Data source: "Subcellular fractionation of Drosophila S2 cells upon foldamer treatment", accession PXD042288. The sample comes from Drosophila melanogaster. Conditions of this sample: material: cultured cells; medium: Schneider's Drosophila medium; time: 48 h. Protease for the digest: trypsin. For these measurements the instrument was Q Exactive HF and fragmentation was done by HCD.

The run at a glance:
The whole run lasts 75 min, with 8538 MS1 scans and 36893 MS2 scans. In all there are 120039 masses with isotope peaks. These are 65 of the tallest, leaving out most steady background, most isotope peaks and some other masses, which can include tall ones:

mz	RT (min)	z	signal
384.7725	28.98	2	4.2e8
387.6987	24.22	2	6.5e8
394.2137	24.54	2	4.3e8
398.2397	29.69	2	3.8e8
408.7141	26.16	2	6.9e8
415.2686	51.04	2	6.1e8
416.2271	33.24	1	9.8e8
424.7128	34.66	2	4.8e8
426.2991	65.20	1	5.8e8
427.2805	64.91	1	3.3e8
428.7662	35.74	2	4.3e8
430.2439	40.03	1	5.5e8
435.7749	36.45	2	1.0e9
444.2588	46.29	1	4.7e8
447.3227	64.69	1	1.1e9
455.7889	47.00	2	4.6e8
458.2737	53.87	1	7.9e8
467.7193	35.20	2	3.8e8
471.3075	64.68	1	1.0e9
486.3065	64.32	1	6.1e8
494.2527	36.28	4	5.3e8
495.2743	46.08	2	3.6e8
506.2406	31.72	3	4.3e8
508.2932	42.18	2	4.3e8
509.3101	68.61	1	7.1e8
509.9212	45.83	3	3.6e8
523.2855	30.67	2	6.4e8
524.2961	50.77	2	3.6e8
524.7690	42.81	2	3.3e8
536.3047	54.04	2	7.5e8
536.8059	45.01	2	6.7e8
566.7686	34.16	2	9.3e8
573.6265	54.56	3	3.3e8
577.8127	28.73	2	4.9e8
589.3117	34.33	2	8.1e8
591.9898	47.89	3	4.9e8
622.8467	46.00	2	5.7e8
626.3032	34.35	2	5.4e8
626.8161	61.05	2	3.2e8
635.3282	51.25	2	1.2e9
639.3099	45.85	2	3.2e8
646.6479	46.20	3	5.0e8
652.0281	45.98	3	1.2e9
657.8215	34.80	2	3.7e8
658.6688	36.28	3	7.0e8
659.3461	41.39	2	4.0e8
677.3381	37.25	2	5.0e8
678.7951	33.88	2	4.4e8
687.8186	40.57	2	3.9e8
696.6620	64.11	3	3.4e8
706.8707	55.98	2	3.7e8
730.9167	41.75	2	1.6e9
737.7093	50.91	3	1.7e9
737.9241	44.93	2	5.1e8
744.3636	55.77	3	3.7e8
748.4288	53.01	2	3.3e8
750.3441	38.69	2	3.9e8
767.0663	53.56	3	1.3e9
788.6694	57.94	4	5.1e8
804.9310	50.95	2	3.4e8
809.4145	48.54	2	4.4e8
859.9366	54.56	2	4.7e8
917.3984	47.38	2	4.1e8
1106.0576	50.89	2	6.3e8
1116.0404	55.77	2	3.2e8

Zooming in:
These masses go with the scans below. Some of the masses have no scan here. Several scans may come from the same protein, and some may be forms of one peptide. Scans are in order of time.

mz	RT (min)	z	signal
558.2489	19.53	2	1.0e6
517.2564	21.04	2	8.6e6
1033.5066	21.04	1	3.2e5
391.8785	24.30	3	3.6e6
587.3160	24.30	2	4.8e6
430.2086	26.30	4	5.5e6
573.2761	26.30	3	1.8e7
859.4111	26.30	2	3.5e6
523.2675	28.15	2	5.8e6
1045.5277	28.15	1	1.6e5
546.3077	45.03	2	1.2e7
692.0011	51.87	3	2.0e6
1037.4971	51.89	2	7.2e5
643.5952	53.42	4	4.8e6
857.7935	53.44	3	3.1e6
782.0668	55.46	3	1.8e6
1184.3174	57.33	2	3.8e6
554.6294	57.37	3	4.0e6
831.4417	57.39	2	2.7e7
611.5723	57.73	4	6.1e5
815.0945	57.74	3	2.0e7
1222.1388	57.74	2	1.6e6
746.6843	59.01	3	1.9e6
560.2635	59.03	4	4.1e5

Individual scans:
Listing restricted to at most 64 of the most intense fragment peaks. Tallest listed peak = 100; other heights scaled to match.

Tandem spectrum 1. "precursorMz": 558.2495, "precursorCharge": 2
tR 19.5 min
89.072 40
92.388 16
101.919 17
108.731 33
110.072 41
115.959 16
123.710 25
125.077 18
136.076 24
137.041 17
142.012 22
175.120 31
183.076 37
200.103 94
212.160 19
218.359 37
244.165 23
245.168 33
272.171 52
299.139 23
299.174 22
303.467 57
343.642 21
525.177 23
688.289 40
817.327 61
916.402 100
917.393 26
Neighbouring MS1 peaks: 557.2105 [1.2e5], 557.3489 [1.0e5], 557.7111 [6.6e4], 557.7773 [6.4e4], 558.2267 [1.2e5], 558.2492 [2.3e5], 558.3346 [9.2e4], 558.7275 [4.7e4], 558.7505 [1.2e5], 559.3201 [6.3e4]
Assigned peaks:
H immonium: 110.072
y1: 175.120
b2-NH3: 183.076
b2: 200.103
b3: 299.174
y5: 688.289
y6: 817.327
y7: 916.402
Sequence: AQVEC[+58.0055]QSHR - 90%
Protein: Proteasome subunit alpha type-7-1 (Prosalpha4, P22769)

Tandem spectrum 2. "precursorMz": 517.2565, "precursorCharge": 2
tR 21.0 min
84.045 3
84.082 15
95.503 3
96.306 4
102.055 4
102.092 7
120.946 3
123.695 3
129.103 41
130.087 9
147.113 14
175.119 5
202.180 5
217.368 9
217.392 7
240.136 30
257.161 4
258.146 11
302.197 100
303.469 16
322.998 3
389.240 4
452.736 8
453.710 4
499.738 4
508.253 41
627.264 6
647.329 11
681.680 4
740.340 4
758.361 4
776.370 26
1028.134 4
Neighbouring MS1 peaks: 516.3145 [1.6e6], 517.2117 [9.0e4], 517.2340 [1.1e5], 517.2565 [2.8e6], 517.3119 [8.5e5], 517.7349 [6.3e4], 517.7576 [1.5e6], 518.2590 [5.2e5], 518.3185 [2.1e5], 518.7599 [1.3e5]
Assigned peaks:
E-H2O immonium: 84.045
K-NH3 immonium: 84.082
a1: 102.055
y1-H2O: 129.103
y1-NH3: 130.087
y1: 147.113
b2-H2O: 240.136
b2: 258.146
y3: 389.240
y7(2+): 452.736
precursor-H2O(2+): 508.253
b5-H2O: 627.264
y5: 647.329
b6: 758.361
y6: 776.370
Sequence: EKEEELEK - 99%
Protein: Proteasome subunit alpha type-7-1 (Prosalpha4, P22769)

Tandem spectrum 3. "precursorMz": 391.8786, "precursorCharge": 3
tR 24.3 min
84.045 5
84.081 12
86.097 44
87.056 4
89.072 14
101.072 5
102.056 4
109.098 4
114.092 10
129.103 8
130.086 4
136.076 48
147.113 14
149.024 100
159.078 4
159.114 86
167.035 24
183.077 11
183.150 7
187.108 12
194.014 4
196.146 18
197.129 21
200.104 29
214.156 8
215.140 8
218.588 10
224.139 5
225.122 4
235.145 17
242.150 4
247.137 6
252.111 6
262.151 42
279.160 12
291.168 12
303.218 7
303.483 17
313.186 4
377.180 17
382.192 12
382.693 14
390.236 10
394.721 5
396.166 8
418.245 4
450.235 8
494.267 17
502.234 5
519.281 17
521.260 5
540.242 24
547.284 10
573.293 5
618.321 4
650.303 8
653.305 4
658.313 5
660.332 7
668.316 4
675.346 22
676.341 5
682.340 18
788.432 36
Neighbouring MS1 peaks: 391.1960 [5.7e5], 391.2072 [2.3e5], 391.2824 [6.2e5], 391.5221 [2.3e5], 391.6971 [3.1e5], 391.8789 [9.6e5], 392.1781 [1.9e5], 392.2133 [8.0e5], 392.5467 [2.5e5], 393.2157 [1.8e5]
Assigned peaks:
E-H2O immonium: 84.045
K-NH3 immonium: 84.081
L/I immonium: 86.097
Q immonium: 101.072
E immonium: 102.056
y1-H2O: 129.103
y1-NH3: 130.086
y1: 147.113
a2: 159.114
b2: 187.108
y2: 303.218
internal AQL: 313.186
y6(2+): 394.721
y3: 418.245
y7-NH3(2+): 450.235
y8(2+): 494.267
y4: 547.284
y5-NH3: 658.313
y5: 675.346
y6: 788.432
Sequence: SVAQLQEDRK - 99%
Protein: Proteasome subunit alpha type-7-1 (Prosalpha4, P22769)

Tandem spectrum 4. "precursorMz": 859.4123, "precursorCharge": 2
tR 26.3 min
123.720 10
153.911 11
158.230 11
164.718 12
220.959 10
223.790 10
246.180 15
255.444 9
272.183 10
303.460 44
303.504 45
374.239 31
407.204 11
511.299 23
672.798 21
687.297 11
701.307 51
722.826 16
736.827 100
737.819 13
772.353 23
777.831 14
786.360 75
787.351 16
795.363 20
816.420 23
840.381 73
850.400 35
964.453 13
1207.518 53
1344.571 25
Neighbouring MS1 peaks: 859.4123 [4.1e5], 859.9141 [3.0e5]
Assigned peaks:
y2: 246.180
y4: 374.239
b3: 407.204
y5: 511.299
b11(2+): 672.798
b12(2+): 701.307
b13(2+): 736.827
b14-NH3(2+): 777.831
b14(2+): 786.360
precursor-H2O(2+): 850.400
b8: 964.453
b10: 1207.518
b11: 1344.571
Sequence: SYREEEVANEHGAVK - 99%
Protein: Proteasome subunit alpha type-7-1 (Prosalpha4, P22769)

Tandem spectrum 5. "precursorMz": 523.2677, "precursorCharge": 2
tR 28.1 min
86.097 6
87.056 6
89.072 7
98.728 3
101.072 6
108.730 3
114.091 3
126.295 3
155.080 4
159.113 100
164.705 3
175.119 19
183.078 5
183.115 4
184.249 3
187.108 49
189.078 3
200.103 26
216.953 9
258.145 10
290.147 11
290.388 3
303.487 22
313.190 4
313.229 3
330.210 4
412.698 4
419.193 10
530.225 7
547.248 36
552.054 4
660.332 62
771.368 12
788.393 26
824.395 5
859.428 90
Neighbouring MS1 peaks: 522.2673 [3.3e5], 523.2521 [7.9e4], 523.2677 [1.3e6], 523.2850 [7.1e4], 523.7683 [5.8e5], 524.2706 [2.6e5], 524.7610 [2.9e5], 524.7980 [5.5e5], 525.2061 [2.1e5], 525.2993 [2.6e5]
Compared with scan 3, this peptide measures about 128.09 Da lighter. Shared peaks include that scan's b2. Moved by the same mass: that scan's y2 to 175.119 (y1 here), y3 to 290.147 (y2 here), y4 to 419.193 (y3 here), y5 to 547.248 (y4 here), y6 to 660.332 (y5 here).
Assigned peaks:
L/I immonium: 86.097
Q immonium: 101.072
a2: 159.113
y1: 175.119
b2: 187.108
internal AQ: 200.103
b3: 258.145
y2: 290.147
internal AQL: 313.190
y3: 419.193
y4-NH3: 530.225
y4: 547.248
y5: 660.332
y6-NH3: 771.368
y6: 788.393
y7: 859.428
Sequence: SVAQLQEDR - 99%
Protein: Proteasome subunit alpha type-7-1 (Prosalpha4, P22769)

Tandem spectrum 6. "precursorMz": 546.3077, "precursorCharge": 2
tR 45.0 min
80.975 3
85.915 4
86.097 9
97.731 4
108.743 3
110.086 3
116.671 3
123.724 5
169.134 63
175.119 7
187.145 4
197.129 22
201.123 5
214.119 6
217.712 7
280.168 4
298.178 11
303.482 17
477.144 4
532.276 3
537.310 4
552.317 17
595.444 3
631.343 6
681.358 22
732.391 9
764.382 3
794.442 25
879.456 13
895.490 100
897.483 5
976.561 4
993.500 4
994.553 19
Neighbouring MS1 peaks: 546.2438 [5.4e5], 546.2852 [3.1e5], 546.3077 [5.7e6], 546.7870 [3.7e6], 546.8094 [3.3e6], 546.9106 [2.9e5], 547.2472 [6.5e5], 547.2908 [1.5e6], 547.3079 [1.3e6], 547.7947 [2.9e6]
Assigned peaks:
L/I immonium: 86.097
a2: 169.134
y1: 175.119
b2: 197.129
internal VT: 201.123
b3-H2O: 280.168
b3: 298.178
precursor-H2O(2+): 537.310
y4: 552.317
y5: 681.358
y6: 794.442
y7: 895.490
y8: 994.553
Sequence: PVTLEYITR - 99%
Protein: Proteasome subunit alpha type-7-1 (Prosalpha4, P22769)

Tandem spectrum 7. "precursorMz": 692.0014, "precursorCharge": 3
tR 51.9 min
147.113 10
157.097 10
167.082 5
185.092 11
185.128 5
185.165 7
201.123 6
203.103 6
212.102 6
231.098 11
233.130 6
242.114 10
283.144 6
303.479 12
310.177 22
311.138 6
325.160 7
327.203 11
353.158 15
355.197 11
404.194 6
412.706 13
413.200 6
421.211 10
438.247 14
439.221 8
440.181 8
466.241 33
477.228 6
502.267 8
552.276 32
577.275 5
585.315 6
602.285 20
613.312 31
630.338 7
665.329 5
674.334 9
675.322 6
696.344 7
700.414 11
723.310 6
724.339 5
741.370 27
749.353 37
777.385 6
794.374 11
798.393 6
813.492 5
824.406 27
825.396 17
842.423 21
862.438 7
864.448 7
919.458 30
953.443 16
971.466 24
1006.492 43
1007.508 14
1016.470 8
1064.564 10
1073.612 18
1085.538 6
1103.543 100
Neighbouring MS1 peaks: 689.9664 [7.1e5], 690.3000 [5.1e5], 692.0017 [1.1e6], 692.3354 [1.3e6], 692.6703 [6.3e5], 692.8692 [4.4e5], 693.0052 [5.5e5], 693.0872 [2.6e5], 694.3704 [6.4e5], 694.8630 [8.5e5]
Assigned peaks:
y1: 147.113
internal PS-CO: 157.097
internal PS-H2O: 167.082
internal PS: 185.092
internal TE-CO: 203.103
internal TE: 231.098
internal PSG: 242.114
internal FY-CO: 283.144
y2: 310.177
internal FY: 311.138
a4: 325.160
b4: 353.158
internal PSGI: 355.197
b8-H2O(2+): 412.706
b8-NH3(2+): 413.200
y3-H2O: 421.211
a5: 438.247
y3: 439.221
internal FYE: 440.181
b5: 466.241
b9-H2O(2+): 477.228
internal PSGIF: 502.267
y9(2+): 552.276
a6: 585.315
y4: 602.285
b6: 613.312
internal PSGIFY: 665.329
b7-NH3: 724.339
b7: 741.370
y5: 749.353
b8-H2O: 824.406
b8-NH3: 825.396
b8: 842.423
y6: 862.438
y7: 919.458
b9-H2O: 953.443
b9: 971.466
y8: 1006.492
y9-H2O: 1085.538
y9: 1103.543
Sequence: GSAHLFQTEPSGIFYEYK - 99%
Protein: Proteasome subunit alpha type-7-1 (Prosalpha4, P22769)

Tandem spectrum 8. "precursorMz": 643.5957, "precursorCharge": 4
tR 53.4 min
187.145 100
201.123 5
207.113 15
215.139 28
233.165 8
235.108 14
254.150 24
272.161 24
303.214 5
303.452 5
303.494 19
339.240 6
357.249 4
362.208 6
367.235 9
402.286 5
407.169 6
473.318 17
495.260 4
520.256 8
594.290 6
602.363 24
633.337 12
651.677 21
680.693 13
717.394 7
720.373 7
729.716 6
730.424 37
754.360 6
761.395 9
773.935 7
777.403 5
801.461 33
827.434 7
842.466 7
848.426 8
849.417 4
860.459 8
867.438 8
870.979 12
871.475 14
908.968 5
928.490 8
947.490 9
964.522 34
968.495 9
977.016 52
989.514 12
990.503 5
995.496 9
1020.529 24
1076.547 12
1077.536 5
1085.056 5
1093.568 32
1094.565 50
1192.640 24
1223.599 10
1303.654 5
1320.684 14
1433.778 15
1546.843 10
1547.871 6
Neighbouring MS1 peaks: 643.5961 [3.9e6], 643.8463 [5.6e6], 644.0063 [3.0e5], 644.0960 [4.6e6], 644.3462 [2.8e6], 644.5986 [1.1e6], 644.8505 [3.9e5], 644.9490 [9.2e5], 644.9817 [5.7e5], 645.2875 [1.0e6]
Assigned peaks:
internal TI-CO: 187.145
internal VT: 201.123
internal FS-CO: 207.113
internal TI: 215.139
internal FS: 235.108
b3-H2O: 254.150
b3: 272.161
y2: 303.214
internal TIF: 362.208
b4-H2O: 367.235
y3: 402.286
internal PDGH: 407.169
y4: 473.318
internal PDGHL: 520.256
y5: 602.363
internal PDGHLL: 633.337
y17(3+): 651.677
y18(3+): 680.693
y12(2+): 717.394
y19(3+): 729.716
y6: 730.424
y13(2+): 773.935
y7: 801.461
y14(2+): 842.466
y15(2+): 870.979
y15(2+) 13C: 871.475
y16(2+): 928.490
y8-NH3: 947.490
y8: 964.522
y17-NH3(2+): 968.495
y17(2+): 977.016
y18(2+): 1020.529
y9-NH3: 1076.547
y19-H2O(2+): 1085.056
y9: 1093.568
y10: 1192.640
y11-NH3: 1303.654
y11: 1320.684
y12: 1433.778
Sequence: AVTIFSPDGHLLQVEYAQEAVRK - 99%
Protein: Proteasome subunit alpha type-7-1 (Prosalpha4, P22769)

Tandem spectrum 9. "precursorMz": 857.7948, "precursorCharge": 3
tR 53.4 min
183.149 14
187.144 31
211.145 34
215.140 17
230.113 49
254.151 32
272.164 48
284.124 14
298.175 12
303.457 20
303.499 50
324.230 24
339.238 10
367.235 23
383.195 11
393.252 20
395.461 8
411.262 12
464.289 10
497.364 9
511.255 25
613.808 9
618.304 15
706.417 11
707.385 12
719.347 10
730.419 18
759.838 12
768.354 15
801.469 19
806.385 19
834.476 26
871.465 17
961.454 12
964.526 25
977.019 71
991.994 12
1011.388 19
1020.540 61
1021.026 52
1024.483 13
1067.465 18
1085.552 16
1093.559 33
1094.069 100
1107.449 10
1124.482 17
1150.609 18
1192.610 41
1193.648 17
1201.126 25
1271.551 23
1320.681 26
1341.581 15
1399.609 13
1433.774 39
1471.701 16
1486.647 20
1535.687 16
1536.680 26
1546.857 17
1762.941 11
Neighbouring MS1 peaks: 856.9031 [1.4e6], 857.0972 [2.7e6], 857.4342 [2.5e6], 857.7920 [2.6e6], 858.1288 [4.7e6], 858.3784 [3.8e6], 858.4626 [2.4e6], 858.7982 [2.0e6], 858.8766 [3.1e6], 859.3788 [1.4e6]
Same neutral mass as scan 8, at another charge and at about the same time. The peaks in common include scan 8's y6, y7, y8, y9, y11, y12, y17(2+) and y18(2+).
Assigned peaks:
internal TI-CO: 187.144
internal TI: 215.140
b3-H2O: 254.151
b3: 272.164
b4-H2O: 367.235
y6: 730.419
y7: 801.469
y8: 964.526
y17(2+): 977.019
y18(2+): 1020.540
b20(2+): 1085.552
y9: 1093.559
y19(2+): 1094.069
y20(2+): 1150.609
y10: 1192.610
y21(2+): 1201.126
y11: 1320.681
y12: 1433.774
y13: 1546.857
Sequence: AVTIFSPDGHLLQVEYAQEAVRK - 99%
Protein: Proteasome subunit alpha type-7-1 (Prosalpha4, P22769)

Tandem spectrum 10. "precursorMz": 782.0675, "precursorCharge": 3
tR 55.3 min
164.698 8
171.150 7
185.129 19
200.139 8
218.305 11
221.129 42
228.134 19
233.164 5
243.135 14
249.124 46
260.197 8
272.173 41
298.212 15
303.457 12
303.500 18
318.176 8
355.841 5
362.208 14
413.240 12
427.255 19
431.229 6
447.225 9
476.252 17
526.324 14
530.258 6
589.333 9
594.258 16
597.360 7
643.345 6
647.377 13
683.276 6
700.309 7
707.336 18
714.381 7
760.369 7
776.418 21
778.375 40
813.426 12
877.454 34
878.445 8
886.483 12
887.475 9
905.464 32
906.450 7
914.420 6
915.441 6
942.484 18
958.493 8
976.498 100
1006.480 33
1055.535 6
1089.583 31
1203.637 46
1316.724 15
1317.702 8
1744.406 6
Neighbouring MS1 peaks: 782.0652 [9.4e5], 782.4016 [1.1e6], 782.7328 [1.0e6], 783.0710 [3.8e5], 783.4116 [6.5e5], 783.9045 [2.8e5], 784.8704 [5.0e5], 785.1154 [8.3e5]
Assigned peaks:
b2: 185.129
b3: 298.212
y3: 318.176
internal LEVA: 413.240
b4: 427.255
internal VAIM(ox): 431.229
y4: 447.225
b5: 526.324
y5-CH4SO: 530.258
y5: 594.258
b6: 597.360
y6-CH4SO: 643.345
y6: 707.336
y7-CH4SO: 714.381
y7-H2O: 760.369
y7: 778.375
y8: 877.454
y9-CH4SO: 942.484
y9: 1006.480
Sequence: ALLEVAQSGQNNLEVAIM(ox)ENGK - 99%
Protein: Proteasome subunit alpha type-7-1 (Prosalpha4, P22769)

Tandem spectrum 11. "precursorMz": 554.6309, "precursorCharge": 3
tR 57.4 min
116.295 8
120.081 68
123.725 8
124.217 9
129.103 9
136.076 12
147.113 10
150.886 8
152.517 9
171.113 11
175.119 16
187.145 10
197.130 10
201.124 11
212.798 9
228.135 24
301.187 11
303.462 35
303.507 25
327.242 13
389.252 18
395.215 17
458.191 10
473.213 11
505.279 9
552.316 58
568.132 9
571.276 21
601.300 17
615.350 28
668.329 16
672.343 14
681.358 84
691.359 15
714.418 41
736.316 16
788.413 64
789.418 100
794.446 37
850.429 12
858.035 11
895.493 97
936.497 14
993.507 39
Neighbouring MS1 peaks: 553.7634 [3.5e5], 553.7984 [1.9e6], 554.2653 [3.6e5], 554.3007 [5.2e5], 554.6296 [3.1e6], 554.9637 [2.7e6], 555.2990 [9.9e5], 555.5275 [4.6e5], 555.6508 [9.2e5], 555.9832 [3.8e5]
Compared with scan 6, the neutral mass is about 570.27 Da heavier. The peaks in common include scan 6's y1, y4, y5, y6 and y7.
Assigned peaks:
Y immonium: 136.076
y1: 175.119
b2: 228.135
y3: 389.252
internal NVED: 458.191
y4: 552.316
b5: 571.276
b6: 668.329
y5: 681.358
y6: 794.446
b8-H2O: 850.429
y7: 895.493
Sequence: LNVEDPVTLEYITR - 99%
Protein: Proteasome subunit alpha type-7-1 (Prosalpha4, P22769)

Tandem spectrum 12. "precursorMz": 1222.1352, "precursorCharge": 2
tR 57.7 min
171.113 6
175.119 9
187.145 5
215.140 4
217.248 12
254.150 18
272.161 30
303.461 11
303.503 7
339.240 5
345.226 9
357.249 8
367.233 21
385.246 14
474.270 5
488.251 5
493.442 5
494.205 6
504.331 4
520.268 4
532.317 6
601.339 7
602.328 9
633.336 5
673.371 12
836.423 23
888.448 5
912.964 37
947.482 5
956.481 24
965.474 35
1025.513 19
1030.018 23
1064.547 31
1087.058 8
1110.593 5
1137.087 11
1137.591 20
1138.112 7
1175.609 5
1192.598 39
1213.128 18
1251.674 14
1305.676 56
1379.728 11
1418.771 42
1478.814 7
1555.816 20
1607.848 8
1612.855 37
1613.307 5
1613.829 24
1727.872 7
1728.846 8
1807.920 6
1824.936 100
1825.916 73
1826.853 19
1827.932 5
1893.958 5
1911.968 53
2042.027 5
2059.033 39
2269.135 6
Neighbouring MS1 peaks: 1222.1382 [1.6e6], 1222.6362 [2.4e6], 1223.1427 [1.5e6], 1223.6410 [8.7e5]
Against scan 8, this peptide measures about 128.10 Da lighter. Shared peaks include scan 8's b3. Moved by the same mass: that scan's y2 to 175.119 (y1 here), y4 to 345.226 (y3 here), y5 to 474.270 (y4 here), y6 to 602.328 (y5 here), y7 to 673.371 (y6 here).
Assigned peaks:
b2: 171.113
y1: 175.119
internal TI-CO: 187.145
internal TI: 215.140
b3-H2O: 254.150
b3: 272.161
y3: 345.226
a4: 357.249
b4-H2O: 367.233
b4: 385.246
y4: 474.270
b5: 532.317
b6-H2O: 601.339
y5: 602.328
internal PDGHLL: 633.336
y6: 673.371
y7: 836.423
b9: 888.448
y16(2+): 912.964
y17-H2O(2+): 947.482
y17(2+): 956.481
y8: 965.474
b10: 1025.513
y18(2+): 1030.018
y9: 1064.547
y20(2+): 1137.087
y20(2+) 13C: 1137.591
y10: 1192.598
precursor-H2O(2+): 1213.128
b12: 1251.674
y11: 1305.676
b13: 1379.728
y12: 1418.771
b14: 1478.814
y13: 1555.816
b15: 1607.848
y14: 1612.855
y15: 1727.872
y16-NH3: 1807.920
y16: 1824.936
y17-H2O: 1893.958
y17: 1911.968
y18-NH3: 2042.027
y18: 2059.033
b21: 2269.135
Sequence: AVTIFSPDGHLLQVEYAQEAVR - 99%
Protein: Proteasome subunit alpha type-7-1 (Prosalpha4, P22769)

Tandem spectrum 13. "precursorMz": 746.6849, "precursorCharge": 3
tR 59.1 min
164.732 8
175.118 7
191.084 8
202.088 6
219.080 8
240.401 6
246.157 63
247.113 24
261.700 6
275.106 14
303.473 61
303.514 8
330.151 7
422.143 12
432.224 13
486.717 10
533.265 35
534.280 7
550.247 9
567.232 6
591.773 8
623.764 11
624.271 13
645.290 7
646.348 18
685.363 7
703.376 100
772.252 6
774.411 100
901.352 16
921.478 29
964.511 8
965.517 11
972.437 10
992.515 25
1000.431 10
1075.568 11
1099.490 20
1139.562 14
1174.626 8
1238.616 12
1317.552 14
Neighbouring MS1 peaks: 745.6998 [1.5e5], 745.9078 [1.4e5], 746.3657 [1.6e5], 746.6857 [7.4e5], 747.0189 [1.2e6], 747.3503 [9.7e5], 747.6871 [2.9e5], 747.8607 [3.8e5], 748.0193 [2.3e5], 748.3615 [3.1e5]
Assigned peaks:
y1: 175.118
internal M[+15.9949]A-CO: 191.084
internal M[+15.9949]A: 219.080
y2: 246.157
a2: 247.113
b2: 275.106
b3: 422.143
y4: 432.224
y5: 533.265
b9(2+): 550.247
b10(2+): 623.764
b10(2+) 13C: 624.271
y6: 646.348
y7-H2O: 685.363
y7: 703.376
y8: 774.411
b7: 901.352
y9: 921.478
y10: 992.515
b8: 1000.431
b9: 1099.490
y11: 1139.562
y12-CH4SO: 1174.626
y12: 1238.616
b11: 1317.552
Sequence: IC[+58.0055]M[+15.9949]LDNHVVM[+15.9949]AFAGLTADAR - 90%
Protein: Proteasome subunit alpha type-7-1 (Prosalpha4, P22769)

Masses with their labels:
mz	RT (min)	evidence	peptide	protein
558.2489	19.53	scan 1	AQVEC[+58.0055]QSHR	Prosalpha4
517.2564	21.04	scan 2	EKEEELEK	Prosalpha4
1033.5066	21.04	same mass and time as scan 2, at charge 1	EKEEELEK	Prosalpha4
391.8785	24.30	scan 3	SVAQLQEDRK	Prosalpha4
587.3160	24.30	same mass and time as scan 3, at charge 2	SVAQLQEDRK	Prosalpha4
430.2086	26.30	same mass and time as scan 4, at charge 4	SYREEEVANEHGAVK	Prosalpha4
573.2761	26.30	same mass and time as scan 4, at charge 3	SYREEEVANEHGAVK	Prosalpha4
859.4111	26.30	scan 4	SYREEEVANEHGAVK	Prosalpha4
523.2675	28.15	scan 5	SVAQLQEDR	Prosalpha4
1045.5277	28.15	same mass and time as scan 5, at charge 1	SVAQLQEDR	Prosalpha4
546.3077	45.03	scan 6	PVTLEYITR	Prosalpha4
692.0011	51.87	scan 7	GSAHLFQTEPSGIFYEYK	Prosalpha4
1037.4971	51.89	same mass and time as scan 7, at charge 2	GSAHLFQTEPSGIFYEYK	Prosalpha4
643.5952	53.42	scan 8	AVTIFSPDGHLLQVEYAQEAVRK	Prosalpha4
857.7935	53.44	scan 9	AVTIFSPDGHLLQVEYAQEAVRK	Prosalpha4
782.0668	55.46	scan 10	ALLEVAQSGQNNLEVAIM(ox)ENGK	Prosalpha4
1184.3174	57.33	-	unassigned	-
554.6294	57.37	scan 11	LNVEDPVTLEYITR	Prosalpha4
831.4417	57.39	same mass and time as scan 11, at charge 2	LNVEDPVTLEYITR	Prosalpha4
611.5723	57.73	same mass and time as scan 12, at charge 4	AVTIFSPDGHLLQVEYAQEAVR	Prosalpha4
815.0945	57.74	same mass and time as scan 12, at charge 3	AVTIFSPDGHLLQVEYAQEAVR	Prosalpha4
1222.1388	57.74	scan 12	AVTIFSPDGHLLQVEYAQEAVR	Prosalpha4
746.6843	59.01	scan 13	IC[+58.0055]M[+15.9949]LDNHVVM[+15.9949]AFAGLTADAR	Prosalpha4
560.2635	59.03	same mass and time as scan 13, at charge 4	IC[+58.0055]M[+15.9949]LDNHVVM[+15.9949]AFAGLTADAR	Prosalpha4

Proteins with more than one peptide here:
- Scans 1, 2, 3, 4, 5, 6, 7, 8, 9, 10, 11, 12 and 13: 12 peptides of Proteasome subunit alpha type-7-1 (Prosalpha4, P22769). These scans cover residues 8-30, 51-60, 64-83, 89-111, 142-159, 177-191, 196-217 and 237-244 of its 249 residues.